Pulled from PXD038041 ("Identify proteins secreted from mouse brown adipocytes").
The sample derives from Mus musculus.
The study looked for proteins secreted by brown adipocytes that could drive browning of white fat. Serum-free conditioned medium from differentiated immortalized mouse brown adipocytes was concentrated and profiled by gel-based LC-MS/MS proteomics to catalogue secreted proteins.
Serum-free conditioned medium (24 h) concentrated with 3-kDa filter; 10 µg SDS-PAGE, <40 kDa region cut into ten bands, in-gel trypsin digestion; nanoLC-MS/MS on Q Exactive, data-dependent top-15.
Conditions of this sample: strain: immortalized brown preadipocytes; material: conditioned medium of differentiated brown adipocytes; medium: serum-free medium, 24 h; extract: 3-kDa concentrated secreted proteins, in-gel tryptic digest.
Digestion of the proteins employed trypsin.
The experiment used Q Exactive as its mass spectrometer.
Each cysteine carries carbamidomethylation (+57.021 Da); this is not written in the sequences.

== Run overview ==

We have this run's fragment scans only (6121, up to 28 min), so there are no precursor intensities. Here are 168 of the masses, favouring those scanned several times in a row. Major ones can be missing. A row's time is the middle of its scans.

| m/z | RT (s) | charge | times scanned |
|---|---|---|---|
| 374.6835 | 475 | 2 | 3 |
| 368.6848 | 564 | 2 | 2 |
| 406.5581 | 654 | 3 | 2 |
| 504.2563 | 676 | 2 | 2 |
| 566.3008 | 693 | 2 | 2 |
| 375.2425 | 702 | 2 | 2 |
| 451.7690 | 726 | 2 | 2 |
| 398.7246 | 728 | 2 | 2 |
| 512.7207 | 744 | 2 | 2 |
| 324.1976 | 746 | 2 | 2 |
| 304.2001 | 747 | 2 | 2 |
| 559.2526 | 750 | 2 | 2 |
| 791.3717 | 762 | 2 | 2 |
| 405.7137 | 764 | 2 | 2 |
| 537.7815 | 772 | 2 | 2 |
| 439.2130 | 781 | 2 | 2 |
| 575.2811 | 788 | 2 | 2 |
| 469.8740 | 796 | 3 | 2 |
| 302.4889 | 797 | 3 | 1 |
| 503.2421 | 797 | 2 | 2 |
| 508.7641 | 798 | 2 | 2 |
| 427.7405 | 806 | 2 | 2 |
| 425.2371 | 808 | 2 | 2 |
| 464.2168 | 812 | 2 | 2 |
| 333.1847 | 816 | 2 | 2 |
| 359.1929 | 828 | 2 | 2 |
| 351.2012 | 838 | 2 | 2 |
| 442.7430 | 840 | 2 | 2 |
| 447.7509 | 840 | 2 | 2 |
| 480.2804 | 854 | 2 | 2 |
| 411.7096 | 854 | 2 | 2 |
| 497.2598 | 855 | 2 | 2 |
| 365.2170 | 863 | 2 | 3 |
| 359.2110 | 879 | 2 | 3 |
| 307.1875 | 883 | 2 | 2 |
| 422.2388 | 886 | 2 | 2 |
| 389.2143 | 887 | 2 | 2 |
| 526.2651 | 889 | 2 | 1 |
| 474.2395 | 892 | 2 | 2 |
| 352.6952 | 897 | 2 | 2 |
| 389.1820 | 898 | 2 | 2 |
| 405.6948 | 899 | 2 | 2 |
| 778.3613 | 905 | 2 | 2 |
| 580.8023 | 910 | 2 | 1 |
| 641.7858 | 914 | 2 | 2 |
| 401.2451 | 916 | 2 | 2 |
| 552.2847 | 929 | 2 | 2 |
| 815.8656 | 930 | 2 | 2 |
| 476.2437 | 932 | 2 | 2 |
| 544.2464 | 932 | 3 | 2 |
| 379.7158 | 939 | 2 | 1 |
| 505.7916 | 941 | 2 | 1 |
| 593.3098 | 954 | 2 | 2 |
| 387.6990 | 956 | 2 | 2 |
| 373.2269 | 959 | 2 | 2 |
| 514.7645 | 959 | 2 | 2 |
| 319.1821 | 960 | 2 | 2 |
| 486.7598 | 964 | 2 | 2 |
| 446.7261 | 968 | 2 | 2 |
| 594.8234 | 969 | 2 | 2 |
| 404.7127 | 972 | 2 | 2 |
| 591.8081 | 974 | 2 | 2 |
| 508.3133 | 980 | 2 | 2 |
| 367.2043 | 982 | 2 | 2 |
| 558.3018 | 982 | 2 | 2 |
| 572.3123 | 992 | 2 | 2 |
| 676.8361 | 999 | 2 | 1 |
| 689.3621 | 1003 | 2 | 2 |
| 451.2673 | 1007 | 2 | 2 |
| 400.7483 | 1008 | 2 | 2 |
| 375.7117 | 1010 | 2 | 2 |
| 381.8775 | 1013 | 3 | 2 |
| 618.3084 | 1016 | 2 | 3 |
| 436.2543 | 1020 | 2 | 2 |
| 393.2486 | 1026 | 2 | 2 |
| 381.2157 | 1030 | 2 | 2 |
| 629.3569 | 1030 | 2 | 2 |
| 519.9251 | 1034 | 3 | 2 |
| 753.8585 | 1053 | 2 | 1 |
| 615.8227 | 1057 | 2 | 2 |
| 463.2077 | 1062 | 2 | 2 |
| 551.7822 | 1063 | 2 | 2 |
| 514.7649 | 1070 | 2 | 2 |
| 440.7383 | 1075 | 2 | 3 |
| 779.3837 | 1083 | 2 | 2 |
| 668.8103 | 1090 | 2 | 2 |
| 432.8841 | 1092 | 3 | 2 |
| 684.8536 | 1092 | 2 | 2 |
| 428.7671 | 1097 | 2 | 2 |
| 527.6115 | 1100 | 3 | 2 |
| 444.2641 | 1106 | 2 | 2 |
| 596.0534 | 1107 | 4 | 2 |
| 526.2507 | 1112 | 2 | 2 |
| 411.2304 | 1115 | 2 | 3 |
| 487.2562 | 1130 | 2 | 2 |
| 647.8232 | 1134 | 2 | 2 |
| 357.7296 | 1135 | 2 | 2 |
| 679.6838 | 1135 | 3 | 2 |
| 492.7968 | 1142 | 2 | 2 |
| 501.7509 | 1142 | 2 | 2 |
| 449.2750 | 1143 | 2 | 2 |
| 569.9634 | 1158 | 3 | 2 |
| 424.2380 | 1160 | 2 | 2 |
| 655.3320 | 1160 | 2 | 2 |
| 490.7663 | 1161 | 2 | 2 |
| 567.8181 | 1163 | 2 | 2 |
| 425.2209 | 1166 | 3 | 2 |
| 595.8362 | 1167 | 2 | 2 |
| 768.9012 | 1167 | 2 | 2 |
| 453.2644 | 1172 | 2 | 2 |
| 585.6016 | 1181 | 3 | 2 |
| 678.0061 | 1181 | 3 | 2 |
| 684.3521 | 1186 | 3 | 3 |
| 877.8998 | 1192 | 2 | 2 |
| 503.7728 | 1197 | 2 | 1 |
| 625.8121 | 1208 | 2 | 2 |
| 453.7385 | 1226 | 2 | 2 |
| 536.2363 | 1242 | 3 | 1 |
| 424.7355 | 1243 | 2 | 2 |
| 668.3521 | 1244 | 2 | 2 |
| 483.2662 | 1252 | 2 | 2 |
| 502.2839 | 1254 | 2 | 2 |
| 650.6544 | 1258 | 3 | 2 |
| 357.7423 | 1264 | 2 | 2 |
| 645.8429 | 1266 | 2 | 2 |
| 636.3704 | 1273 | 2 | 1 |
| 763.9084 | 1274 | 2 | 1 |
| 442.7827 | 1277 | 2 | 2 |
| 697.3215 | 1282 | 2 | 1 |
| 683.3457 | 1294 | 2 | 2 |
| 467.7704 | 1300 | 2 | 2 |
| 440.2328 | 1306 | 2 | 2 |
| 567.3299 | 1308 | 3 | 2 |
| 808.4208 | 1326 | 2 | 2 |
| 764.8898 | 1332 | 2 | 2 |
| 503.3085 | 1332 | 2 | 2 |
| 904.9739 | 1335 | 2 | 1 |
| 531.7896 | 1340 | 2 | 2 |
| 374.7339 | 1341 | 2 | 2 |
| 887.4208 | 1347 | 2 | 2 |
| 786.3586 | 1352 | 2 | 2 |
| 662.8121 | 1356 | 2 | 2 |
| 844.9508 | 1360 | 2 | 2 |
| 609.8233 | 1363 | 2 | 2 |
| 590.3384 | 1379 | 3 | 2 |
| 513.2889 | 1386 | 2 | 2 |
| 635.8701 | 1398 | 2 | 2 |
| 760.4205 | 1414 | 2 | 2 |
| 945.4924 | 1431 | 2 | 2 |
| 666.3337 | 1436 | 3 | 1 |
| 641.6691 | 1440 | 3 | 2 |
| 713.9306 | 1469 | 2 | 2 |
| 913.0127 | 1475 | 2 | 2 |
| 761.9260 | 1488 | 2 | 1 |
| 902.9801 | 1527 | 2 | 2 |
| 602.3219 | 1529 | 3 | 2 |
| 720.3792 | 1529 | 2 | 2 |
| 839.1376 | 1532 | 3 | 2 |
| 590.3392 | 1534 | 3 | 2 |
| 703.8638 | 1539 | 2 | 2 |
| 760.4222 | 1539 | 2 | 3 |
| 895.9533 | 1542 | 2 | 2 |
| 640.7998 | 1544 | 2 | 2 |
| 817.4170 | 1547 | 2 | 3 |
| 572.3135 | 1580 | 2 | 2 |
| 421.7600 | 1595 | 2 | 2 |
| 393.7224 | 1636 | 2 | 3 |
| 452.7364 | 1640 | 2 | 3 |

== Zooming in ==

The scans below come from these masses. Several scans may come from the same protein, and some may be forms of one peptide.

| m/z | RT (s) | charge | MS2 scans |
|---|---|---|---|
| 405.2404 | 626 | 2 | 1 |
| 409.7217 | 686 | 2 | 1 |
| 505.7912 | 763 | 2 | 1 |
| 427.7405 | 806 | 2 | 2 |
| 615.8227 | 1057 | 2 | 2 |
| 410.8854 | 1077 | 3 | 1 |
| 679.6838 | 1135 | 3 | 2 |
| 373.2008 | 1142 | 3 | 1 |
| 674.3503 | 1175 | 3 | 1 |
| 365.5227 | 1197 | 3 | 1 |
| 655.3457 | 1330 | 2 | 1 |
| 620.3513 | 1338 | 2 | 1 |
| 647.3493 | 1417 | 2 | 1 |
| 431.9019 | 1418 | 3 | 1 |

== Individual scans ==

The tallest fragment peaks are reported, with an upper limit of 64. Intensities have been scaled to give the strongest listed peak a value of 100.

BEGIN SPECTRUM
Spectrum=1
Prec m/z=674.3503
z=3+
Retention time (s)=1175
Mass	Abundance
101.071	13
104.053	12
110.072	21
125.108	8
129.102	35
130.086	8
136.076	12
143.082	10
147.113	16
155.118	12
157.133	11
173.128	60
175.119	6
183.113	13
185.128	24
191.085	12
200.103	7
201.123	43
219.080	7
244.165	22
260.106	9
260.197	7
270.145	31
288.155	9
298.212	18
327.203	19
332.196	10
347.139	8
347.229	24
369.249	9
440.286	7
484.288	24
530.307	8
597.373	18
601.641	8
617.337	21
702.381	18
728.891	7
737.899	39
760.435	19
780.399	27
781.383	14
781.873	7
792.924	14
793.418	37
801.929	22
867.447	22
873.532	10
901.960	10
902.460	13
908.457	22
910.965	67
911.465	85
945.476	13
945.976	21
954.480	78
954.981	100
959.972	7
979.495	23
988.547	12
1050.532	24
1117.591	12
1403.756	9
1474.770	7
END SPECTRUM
Best hit: LSSMQAGTKEDLYLHSLK (0.99)
Source protein: Transcobalamin-2 (Tcn2, O88968)
Explained peaks: 954.98 -> y17++ 13C, 911.47 -> y16++ 13C, 954.48 -> y17++, 910.97 -> y16++, 173.13 -> a2, 201.12 -> b2, 737.90 -> y13++, 793.42 -> y14-NH3++, 129.10 -> y1-H2O, 270.15 -> b3-H2O, 484.29 -> y4, 347.23 -> y3, 867.45 -> y15++, 801.93 -> y14++, 945.98 -> y17-H2O++ 13C, 110.07 -> immonium H, 760.44 -> y6, 597.37 -> y5, 702.38 -> y12++, 147.11 -> y1, 792.92 -> y14-H2O++, 902.46 -> y16-NH3++, 101.07 -> immonium Q, 183.11 -> b2-H2O, 945.48 -> y17-H2O++, 136.08 -> immonium Y, 1117.59 -> y9, 191.09 -> SM-CO internal, 104.05 -> immonium M, 988.55 -> y8, 901.96 -> y16-H2O++, 288.16 -> b3, 1403.76 -> y12, 260.11 -> MQ internal, 347.14 -> SMQ internal, 130.09 -> y1-NH3, 728.89 -> y13-H2O++, 260.20 -> y2, 200.10 -> QA internal, 219.08 -> SM internal
Probable co-eluting peptide: ALIAAQYSGAQVR/2 at m/z 674.37, with 175.12 -> y1, 185.13 -> b2, 298.21 -> b3, 369.25 -> b4, 440.29 -> b5, 530.31 -> y5, 617.34 -> y6, 780.40 -> y7, 908.46 -> y8, 979.50 -> y9, 1050.53 -> y10

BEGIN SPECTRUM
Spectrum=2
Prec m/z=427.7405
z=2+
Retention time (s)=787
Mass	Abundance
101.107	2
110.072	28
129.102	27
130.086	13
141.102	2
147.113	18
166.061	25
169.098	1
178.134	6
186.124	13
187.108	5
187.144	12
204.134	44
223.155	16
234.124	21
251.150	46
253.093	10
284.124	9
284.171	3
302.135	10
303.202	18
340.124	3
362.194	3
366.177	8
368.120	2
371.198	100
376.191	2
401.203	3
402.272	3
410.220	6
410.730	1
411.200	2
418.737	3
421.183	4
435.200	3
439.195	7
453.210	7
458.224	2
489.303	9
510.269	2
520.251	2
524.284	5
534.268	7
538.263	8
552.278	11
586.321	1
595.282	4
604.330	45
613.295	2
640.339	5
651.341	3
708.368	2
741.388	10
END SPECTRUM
Best hit: LHDSVVGK (0.99)
Source protein: Transcobalamin-2 (Tcn2, O88968)
Explained peaks: 371.20 -> y7++, 251.15 -> b2, 604.33 -> y6, 204.13 -> y2, 110.07 -> immonium H, 129.10 -> y1-H2O, 303.20 -> y3, 147.11 -> y1, 223.16 -> a2, 186.12 -> y2-H2O, 130.09 -> y1-NH3, 552.28 -> b5, 302.14 -> DSV internal, 741.39 -> y7, 253.09 -> HD internal, 489.30 -> y5, 284.12 -> DSV-H2O internal, 366.18 -> b3, 439.20 -> HDSV internal, 534.27 -> b5-H2O, 453.21 -> b4, 524.28 -> a5, 187.11 -> y2-NH3, 401.20 -> DSVV internal, 651.34 -> b6, 418.74 -> prec-H2O++, 340.12 -> HDS internal, 435.20 -> b4-H2O, 402.27 -> y4, 362.19 -> y7-H2O++, 101.11 -> immonium K, 708.37 -> b7, 586.32 -> y6-H2O

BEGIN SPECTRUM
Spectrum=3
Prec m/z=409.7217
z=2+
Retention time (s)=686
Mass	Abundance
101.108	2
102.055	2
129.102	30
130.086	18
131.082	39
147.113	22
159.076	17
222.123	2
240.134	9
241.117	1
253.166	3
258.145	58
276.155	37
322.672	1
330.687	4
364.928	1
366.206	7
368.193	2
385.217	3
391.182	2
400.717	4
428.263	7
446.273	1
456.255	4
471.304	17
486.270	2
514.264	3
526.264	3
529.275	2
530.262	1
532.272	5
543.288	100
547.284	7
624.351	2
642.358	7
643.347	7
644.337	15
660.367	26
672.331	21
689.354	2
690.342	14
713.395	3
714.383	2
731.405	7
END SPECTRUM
Best hit: SALRDEK (0.99)
Source protein: Acyl-coenzyme A thioesterase 2, mitochondrial (Acot2, Q9QYR9)
Explained peaks: 543.29 -> b5, 258.15 -> y2-H2O, 131.08 -> a2, 276.16 -> y2, 129.10 -> y1-H2O, 660.37 -> y5, 147.11 -> y1, 672.33 -> b6, 130.09 -> y1-NH3, 159.08 -> b2, 644.34 -> a6, 731.41 -> y6, 366.21 -> y6++, 547.28 -> y4, 643.35 -> y5-NH3, 642.36 -> y5-H2O, 428.26 -> b4, 400.72 -> prec-H2O++, 456.26 -> ALRD internal, 330.69 -> y5++, 713.40 -> y6-H2O, 385.22 -> LRD internal, 514.26 -> LRDE internal, 526.26 -> b5-NH3, 714.38 -> y6-NH3, 529.28 -> y4-H2O, 101.11 -> immonium K, 391.18 -> y3, 102.06 -> immonium E, 530.26 -> y4-NH3

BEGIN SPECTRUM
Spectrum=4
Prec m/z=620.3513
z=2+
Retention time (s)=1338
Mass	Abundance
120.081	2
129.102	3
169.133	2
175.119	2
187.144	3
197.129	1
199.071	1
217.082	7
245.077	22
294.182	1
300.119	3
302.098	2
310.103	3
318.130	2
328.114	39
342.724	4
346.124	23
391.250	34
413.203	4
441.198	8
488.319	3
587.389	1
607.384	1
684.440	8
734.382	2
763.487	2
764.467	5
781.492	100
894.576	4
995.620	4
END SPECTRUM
Best hit: DETIPPVSLLR (0.99)
Source protein: Acyl-coenzyme A thioesterase 2, mitochondrial (Acot2, Q9QYR9)
Explained peaks: 781.49 -> y7, 328.11 -> b3-H2O, 391.25 -> y7++, 346.12 -> b3, 245.08 -> b2, 441.20 -> b4-H2O, 684.44 -> y6, 217.08 -> a2, 764.47 -> y7-NH3, 342.72 -> y6++, 995.62 -> y9, 894.58 -> y8, 488.32 -> y4, 175.12 -> y1, 169.13 -> PV-CO internal, 763.49 -> y7-H2O, 318.13 -> a3, 197.13 -> PV internal, 607.38 -> PPVSLL internal, 587.39 -> y5, 294.18 -> PPV internal

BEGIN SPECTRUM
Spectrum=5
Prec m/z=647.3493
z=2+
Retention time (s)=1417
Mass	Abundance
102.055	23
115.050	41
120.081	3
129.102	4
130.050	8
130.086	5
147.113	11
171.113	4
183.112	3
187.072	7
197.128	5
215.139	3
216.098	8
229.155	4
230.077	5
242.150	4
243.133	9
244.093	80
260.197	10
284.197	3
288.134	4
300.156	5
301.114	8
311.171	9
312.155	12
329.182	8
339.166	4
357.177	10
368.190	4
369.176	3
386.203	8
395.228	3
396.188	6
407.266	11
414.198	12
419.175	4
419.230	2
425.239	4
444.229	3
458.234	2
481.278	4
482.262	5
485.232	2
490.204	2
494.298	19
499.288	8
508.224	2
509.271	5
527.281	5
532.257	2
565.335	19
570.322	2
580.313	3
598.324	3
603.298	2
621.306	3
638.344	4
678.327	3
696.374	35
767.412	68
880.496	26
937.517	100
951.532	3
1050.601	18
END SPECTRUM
Best hit: GGELGLAMASFLK (0.99)
Source protein: Acyl-coenzyme A thioesterase 2, mitochondrial (Acot2, Q9QYR9) (or a close relative)
Explained peaks: 937.52 -> y9, 244.09 -> b3, 767.41 -> y7, 115.05 -> b2, 696.37 -> y6, 880.50 -> y8, 102.06 -> immonium E, 565.34 -> y5, 494.30 -> y4, 1050.60 -> y10, 414.20 -> b5, 147.11 -> y1, 407.27 -> y3, 260.20 -> y2, 357.18 -> b4, 243.13 -> EL internal, 216.10 -> a3, 499.29 -> a6, 386.20 -> a5, 329.18 -> a4, 187.07 -> GE internal, 396.19 -> b5-H2O, 509.27 -> b6-H2O, 300.16 -> GEL internal, 527.28 -> b6, 130.09 -> y1-NH3, 129.10 -> y1-H2O, 171.11 -> LG internal, 242.15 -> GLA internal, 339.17 -> b4-H2O, 638.34 -> prec-H2O++, 215.14 -> EL-CO internal, 120.08 -> immonium F, 284.20 -> LGL internal, 580.31 -> b7-H2O, 598.32 -> b7, 570.32 -> a7, 419.23 -> ASFL internal

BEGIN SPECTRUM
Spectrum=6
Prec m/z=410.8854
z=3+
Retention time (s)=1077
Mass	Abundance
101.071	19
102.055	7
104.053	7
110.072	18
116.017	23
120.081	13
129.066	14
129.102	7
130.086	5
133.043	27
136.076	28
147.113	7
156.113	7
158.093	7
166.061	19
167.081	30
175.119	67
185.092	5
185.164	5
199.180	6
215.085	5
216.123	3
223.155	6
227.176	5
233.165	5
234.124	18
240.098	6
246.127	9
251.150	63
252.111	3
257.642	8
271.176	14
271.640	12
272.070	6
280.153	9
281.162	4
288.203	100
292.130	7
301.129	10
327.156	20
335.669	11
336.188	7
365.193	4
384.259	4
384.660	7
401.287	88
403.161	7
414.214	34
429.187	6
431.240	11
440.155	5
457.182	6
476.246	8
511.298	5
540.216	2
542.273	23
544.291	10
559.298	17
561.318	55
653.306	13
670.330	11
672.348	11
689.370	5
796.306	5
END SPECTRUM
Best hit: IHYQQCLLR (0.99)
Source protein: Transcobalamin-2 (Tcn2, O88968)
Explained peaks: 288.20 -> y2, 401.29 -> y3, 175.12 -> y1, 251.15 -> b2, 561.32 -> y4, 414.21 -> b3, 136.08 -> immonium Y, 133.04 -> immonium C(cam), 542.27 -> b4, 327.16 -> b5-NH3++, 101.07 -> immonium Q, 110.07 -> immonium H, 271.18 -> y2-NH3, 653.31 -> b5-NH3, 271.64 -> b4++, 672.35 -> y5-NH3, 670.33 -> b5, 335.67 -> b5++, 301.13 -> HY internal, 544.29 -> y4-NH3, 292.13 -> YQ internal, 158.09 -> y1-NH3, 223.16 -> a2, 429.19 -> HYQ internal, 199.18 -> LL-CO internal, 689.37 -> y5, 227.18 -> LL internal, 384.26 -> y3-NH3, 281.16 -> y4++

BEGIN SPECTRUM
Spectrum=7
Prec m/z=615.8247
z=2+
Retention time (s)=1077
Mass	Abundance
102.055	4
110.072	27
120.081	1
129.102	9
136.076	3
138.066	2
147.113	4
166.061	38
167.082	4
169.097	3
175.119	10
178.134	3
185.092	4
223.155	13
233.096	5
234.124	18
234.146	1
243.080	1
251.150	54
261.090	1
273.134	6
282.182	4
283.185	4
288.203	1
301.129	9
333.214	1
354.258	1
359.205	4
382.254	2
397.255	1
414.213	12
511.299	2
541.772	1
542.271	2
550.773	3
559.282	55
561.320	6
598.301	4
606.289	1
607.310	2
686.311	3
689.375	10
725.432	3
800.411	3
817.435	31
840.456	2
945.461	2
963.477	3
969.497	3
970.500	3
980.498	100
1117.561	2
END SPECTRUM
Same neutral mass as scan 6, at another charge and at about the same time. The peaks in common include that scan's b2, b3, b4, y1, y2, y4 and y5.
Best hit: IHYQQCLLR (0.99)
Source protein: Transcobalamin-2 (Tcn2, O88968)
Explained peaks: 980.50 -> y7, 559.28 -> y8++, 251.15 -> b2, 817.44 -> y6, 110.07 -> immonium H, 223.16 -> a2, 414.21 -> b3, 175.12 -> y1, 689.38 -> y5, 301.13 -> HY internal, 273.13 -> HY-CO internal, 561.32 -> y4, 963.48 -> y7-NH3, 800.41 -> y6-NH3, 550.77 -> y8-NH3++, 136.08 -> immonium Y, 607.31 -> prec-NH3++, 542.27 -> b4, 1117.56 -> y8, 288.20 -> y2

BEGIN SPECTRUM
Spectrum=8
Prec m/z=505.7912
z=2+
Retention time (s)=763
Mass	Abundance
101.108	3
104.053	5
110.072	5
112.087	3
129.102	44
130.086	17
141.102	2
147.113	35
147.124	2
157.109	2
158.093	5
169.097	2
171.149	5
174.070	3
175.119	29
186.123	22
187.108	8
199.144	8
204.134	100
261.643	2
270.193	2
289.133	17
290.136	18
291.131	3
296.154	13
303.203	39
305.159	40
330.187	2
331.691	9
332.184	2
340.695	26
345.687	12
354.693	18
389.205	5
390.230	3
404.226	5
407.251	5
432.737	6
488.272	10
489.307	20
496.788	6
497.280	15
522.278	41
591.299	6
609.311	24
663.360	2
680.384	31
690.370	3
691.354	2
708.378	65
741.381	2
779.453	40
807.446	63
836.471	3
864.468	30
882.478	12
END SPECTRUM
Against scan 2, the neutral mass is about 156.10 Da heavier. Recurring here: scan 2's y1, y2, y3, y5 and y7. Shifted by that mass: scan 2's b2 to 407.25 (b3 here), b3 to 522.28 (b4 here), b4 to 609.31 (b5 here), b5 to 708.38 (b6 here), b6 to 807.45 (b7 here).
Best hit: RLHDSVVGK (0.99)
Source protein: Transcobalamin-2 (Tcn2, O88968)
Explained peaks: 204.13 -> y2, 708.38 -> b6, 807.45 -> b7, 129.10 -> y1-H2O, 522.28 -> b4, 305.16 -> b5++, 779.45 -> a7, 303.20 -> y3, 147.11 -> y1, 680.38 -> a6, 864.47 -> b8, 609.31 -> b5, 186.12 -> y2-H2O, 489.31 -> y5, 354.69 -> b6++, 130.09 -> y1-NH3, 497.28 -> prec-NH3++, 296.15 -> b5-H2O++, 345.69 -> b6-H2O++, 187.11 -> y2-NH3, 199.14 -> VV internal, 591.30 -> b5-H2O, 496.79 -> prec-H2O++, 432.74 -> b8++, 171.15 -> VV-CO internal, 110.07 -> immonium H, 404.23 -> b7++, 407.25 -> b3, 112.09 -> immonium R-NH3, 836.47 -> a8, 101.11 -> immonium K, 690.37 -> b6-H2O, 261.64 -> b4++, 270.19 -> b2, 691.35 -> b6-NH3, 741.38 -> y7

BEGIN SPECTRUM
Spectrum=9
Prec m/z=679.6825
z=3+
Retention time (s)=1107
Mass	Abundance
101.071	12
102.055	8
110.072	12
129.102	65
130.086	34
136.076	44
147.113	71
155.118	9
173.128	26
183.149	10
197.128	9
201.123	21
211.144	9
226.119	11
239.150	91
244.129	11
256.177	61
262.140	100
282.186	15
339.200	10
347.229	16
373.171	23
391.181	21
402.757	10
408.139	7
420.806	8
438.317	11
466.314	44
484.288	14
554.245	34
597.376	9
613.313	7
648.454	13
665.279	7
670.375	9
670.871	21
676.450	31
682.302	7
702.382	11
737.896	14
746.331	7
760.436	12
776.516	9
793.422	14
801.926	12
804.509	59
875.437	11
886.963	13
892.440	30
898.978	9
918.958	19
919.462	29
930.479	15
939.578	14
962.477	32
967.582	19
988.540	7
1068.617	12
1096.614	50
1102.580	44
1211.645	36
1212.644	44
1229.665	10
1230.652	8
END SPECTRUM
Relative to scan 1, this peptide measures about 16.00 Da heavier. Shared peaks include scan 1's y3, y4, y5, y6, y8, y12++, y13++ and y14++. Moved by the same mass, divided by the ion's charge: that scan's y15++ to 875.44, y16++ to 918.96, y17++ to 962.48.
Best hit: LSSM[Oxidation]QAGTKEDLYLHSLK (0.99)
Source protein: Transcobalamin-2 (Tcn2, O88968)
Explained peaks: 147.11 -> y1, 129.10 -> y1-H2O, 136.08 -> immonium Y, 130.09 -> y1-NH3, 962.48 -> y17++, 919.46 -> y16++ 13C, 173.13 -> a2, 373.17 -> KED internal, 201.12 -> b2, 918.96 -> y16++, 347.23 -> y3, 930.48 -> y17-CH4SO++, 484.29 -> y4, 793.42 -> y14-NH3++, 737.90 -> y13++, 886.96 -> y16-CH4SO++, 801.93 -> y14++, 101.07 -> immonium Q, 110.07 -> immonium H, 760.44 -> y6, 875.44 -> y15++, 702.38 -> y12++, 597.38 -> y5, 102.06 -> immonium E, 988.54 -> y8

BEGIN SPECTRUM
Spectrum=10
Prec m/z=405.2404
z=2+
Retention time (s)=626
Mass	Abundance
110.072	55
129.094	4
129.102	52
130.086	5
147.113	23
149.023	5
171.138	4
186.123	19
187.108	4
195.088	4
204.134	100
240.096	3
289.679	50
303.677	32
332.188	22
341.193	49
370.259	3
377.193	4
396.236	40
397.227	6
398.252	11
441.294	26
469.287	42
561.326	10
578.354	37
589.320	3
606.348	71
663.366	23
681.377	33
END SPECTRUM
Best hit: RLQAHGK (0.90)
Source protein: Acyl-coenzyme A thioesterase 2, mitochondrial (Acot2, Q9QYR9) (or a close relative)
Explained peaks: 204.13 -> y2, 606.35 -> b5, 110.07 -> immonium H, 129.10 -> y1-H2O, 341.19 -> y3, 469.29 -> b4, 396.24 -> prec-H2O++, 578.35 -> a5, 303.68 -> b5++, 441.29 -> a4, 663.37 -> b6, 147.11 -> y1, 332.19 -> b6++, 186.12 -> y2-H2O, 398.25 -> b3, 130.09 -> y1-NH3, 187.11 -> y2-NH3, 195.09 -> HG internal, 370.26 -> a3, 589.32 -> b5-NH3

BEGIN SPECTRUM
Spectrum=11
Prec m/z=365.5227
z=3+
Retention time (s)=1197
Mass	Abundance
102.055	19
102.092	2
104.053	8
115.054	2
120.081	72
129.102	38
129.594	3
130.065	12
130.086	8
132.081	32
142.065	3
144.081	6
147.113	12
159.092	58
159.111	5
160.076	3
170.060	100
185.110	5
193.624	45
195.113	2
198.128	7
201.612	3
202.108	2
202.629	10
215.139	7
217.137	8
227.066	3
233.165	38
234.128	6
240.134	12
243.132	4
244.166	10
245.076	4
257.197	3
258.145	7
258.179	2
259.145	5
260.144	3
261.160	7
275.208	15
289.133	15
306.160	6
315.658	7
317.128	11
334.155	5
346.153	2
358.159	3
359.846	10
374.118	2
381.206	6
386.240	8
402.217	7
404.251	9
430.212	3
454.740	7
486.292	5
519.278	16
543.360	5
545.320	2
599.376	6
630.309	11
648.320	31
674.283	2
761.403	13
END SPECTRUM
Best hit: WFLEDEKK (0.99)
Source protein: Transcobalamin-2 (Tcn2, O88968)
Explained peaks: 120.08 -> immonium F, 159.09 -> immonium W, 193.62 -> y3-H2O++, 129.10 -> y1-H2O, 233.17 -> FL-CO internal, 648.32 -> y5, 102.06 -> immonium E, 519.28 -> y4, 275.21 -> y2, 761.40 -> y6, 240.13 -> EK-H2O internal, 147.11 -> y1, 630.31 -> y5-H2O, 202.63 -> y3++, 359.85 -> prec-NH3+++, 404.25 -> y3, 130.09 -> y1-NH3, 386.24 -> y3-H2O, 261.16 -> FL internal, 315.66 -> y5-H2O++, 454.74 -> y7++, 215.14 -> LE-CO internal, 258.15 -> EK internal, 306.16 -> a2, 381.21 -> y6++, 334.16 -> b2, 243.13 -> LE internal, 245.08 -> ED internal, 129.59 -> y2-NH3++, 257.20 -> y2-H2O, 358.16 -> LED internal, 260.14 -> y4++, 227.07 -> ED-H2O internal, 258.18 -> y2-NH3, 374.12 -> EDE internal

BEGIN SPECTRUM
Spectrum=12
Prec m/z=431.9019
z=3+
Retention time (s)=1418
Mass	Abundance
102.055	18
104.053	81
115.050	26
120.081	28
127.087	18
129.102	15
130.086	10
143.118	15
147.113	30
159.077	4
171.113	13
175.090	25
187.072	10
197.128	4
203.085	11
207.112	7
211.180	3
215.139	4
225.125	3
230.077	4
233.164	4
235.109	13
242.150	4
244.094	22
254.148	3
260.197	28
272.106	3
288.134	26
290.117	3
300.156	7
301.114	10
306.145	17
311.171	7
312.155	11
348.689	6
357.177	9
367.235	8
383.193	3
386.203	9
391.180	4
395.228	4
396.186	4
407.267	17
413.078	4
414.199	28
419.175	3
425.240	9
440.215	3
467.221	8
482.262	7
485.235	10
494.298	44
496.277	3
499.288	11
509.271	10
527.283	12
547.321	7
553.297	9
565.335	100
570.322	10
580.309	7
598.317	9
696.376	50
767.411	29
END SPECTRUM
The same neutral mass as scan 5, at another charge and at about the same time. Shared peaks include that scan's b7, y1, y2, y3, y4, y5, y6 and y7.
Best hit: GGELGLAMASFLK (0.99)
Source protein: Acyl-coenzyme A thioesterase 2, mitochondrial (Acot2, Q9QYR9) (or a close relative)
Explained peaks: 565.34 -> y5, 104.05 -> immonium M, 696.38 -> y6, 494.30 -> y4, 147.11 -> y1, 767.41 -> y7, 120.08 -> immonium F, 414.20 -> b5, 260.20 -> y2, 288.13 -> ASF-H2O internal, 115.05 -> b2, 175.09 -> AM-CO internal, 244.09 -> b3, 102.06 -> immonium E, 407.27 -> y3, 306.15 -> ASF internal, 129.10 -> y1-H2O, 143.12 -> LG-CO internal, 171.11 -> LG internal, 235.11 -> SF internal, 527.28 -> b6, 203.09 -> AM internal, 499.29 -> a6, 570.32 -> a7, 130.09 -> y1-NH3, 509.27 -> b6-H2O, 187.07 -> GE internal, 357.18 -> b4, 598.32 -> b7, 386.20 -> a5, 207.11 -> SF-CO internal, 547.32 -> y5-H2O, 580.31 -> b7-H2O, 300.16 -> GEL internal, 348.69 -> y6++, 159.08 -> AS internal, 242.15 -> GLA internal, 396.19 -> b5-H2O, 272.11 -> MAS-H2O internal, 290.12 -> MAS internal

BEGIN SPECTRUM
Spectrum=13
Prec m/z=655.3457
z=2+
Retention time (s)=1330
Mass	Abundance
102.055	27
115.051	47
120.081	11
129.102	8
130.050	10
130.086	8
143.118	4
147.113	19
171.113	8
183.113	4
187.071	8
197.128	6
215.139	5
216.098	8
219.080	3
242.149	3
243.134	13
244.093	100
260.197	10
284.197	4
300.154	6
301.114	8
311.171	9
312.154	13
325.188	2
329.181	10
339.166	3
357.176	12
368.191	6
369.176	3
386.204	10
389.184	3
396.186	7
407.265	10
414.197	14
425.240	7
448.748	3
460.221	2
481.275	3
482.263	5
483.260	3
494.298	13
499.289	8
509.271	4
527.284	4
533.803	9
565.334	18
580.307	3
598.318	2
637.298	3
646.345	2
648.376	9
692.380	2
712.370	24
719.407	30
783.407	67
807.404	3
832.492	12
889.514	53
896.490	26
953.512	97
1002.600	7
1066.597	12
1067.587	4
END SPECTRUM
Compared with scan 5, this peptide measures about 15.99 Da heavier. Recurring here: scan 5's b5, b6, b7, y1, y2, y3, y4 and y5. Shifted by that mass: scan 5's y6 to 712.37, y7 to 783.41, y8 to 896.49, y9 to 953.51, y10 to 1066.60.
Best hit: GGELGLAM[Oxidation]ASFLK (0.99)
Source protein: Acyl-coenzyme A thioesterase 2, mitochondrial (Acot2, Q9QYR9) (or a close relative)
Explained peaks: 244.09 -> b3, 953.51 -> y9, 783.41 -> y7, 889.51 -> y9-CH4SO, 115.05 -> b2, 719.41 -> y7-CH4SO, 102.06 -> immonium E, 896.49 -> y8, 712.37 -> y6, 147.11 -> y1, 565.33 -> y5, 414.20 -> b5, 494.30 -> y4, 243.13 -> EL internal, 832.49 -> y8-CH4SO, 1066.60 -> y10, 357.18 -> b4, 120.08 -> immonium F, 386.20 -> a5, 407.27 -> y3, 260.20 -> y2, 329.18 -> a4, 533.80 -> y10++, 129.10 -> y1-H2O, 499.29 -> a6, 130.09 -> y1-NH3, 171.11 -> LG internal, 187.07 -> GE internal, 216.10 -> a3, 1002.60 -> y10-CH4SO, 396.19 -> b5-H2O, 300.15 -> GEL internal, 215.14 -> EL-CO internal, 143.12 -> LG-CO internal, 509.27 -> b6-H2O, 527.28 -> b6, 284.20 -> LGL internal, 580.31 -> b7-H2O, 242.15 -> GLA internal, 219.08 -> AM[Oxidation] internal, 389.18 -> GLAM[Oxidation] internal, 339.17 -> b4-H2O, 448.75 -> y8++, 646.35 -> prec-H2O++, 598.32 -> b7

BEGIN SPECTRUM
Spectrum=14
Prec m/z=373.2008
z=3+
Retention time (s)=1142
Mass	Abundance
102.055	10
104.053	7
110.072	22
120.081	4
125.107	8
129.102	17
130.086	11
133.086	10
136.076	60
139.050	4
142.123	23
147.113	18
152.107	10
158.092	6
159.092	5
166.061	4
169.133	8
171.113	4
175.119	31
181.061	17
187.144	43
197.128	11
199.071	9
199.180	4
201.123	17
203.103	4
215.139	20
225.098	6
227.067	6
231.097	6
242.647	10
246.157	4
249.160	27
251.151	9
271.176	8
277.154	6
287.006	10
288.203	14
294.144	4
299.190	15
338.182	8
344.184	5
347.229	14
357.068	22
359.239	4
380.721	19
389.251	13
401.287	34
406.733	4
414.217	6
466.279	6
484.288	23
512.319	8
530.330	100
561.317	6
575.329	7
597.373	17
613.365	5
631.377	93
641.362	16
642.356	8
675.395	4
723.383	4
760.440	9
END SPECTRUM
Relative to scan 1, the neutral mass is about 903.45 Da lighter. Shared peaks include that scan's y1, y3, y4, y5 and y6.
Best hit: EDLYLHSLK (0.99)
Source protein: Transcobalamin-2 (Tcn2, O88968)
Explained peaks: 136.08 -> immonium Y, 484.29 -> y4, 110.07 -> immonium H, 380.72 -> y6++, 147.11 -> y1, 129.10 -> y1-H2O, 597.37 -> y5, 299.19 -> y5++, 347.23 -> y3, 130.09 -> y1-NH3, 242.65 -> y4++, 102.06 -> a1, 760.44 -> y6, 338.18 -> LHS internal, 227.07 -> b2-H2O, 466.28 -> y4-H2O, 414.22 -> YLH internal

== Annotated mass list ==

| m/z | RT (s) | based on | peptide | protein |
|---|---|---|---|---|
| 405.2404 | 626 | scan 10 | RLQAHGK | Acot2 (or a close relative) |
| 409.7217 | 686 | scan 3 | SALRDEK | Acot2 |
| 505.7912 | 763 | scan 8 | RLHDSVVGK | Tcn2 |
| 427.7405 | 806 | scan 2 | LHDSVVGK | Tcn2 |
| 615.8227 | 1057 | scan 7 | IHYQQCLLR | Tcn2 |
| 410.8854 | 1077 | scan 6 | IHYQQCLLR | Tcn2 |
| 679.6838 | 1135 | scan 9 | LSSM[Oxidation]QAGTKEDLYLHSLK | Tcn2 |
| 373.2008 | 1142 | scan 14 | EDLYLHSLK | Tcn2 |
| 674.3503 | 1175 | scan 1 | LSSMQAGTKEDLYLHSLK | Tcn2 |
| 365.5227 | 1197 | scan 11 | WFLEDEKK | Tcn2 |
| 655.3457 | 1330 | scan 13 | GGELGLAM[Oxidation]ASFLK | Acot2 (or a close relative) |
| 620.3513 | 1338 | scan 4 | DETIPPVSLLR | Acot2 |
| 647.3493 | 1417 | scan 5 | GGELGLAMASFLK | Acot2 (or a close relative) |
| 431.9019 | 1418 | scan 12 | GGELGLAMASFLK | Acot2 (or a close relative) |

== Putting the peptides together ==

- Scans 1, 2, 6, 7, 8, 9, 11 and 14: 6 peptides of Transcobalamin-2 (Tcn2, O88968). These scans cover residues 60-86, 133-140 and 170-178 of its 430 residues.
- Scans 3, 4, 5, 10, 12 and 13: 4 peptides of Acyl-coenzyme A thioesterase 2, mitochondrial (Acot2, Q9QYR9). These scans cover residues 77-83, 275-287, 310-320 and 380-386 of its 453 residues. 2 of the peptides could also come from a close relative.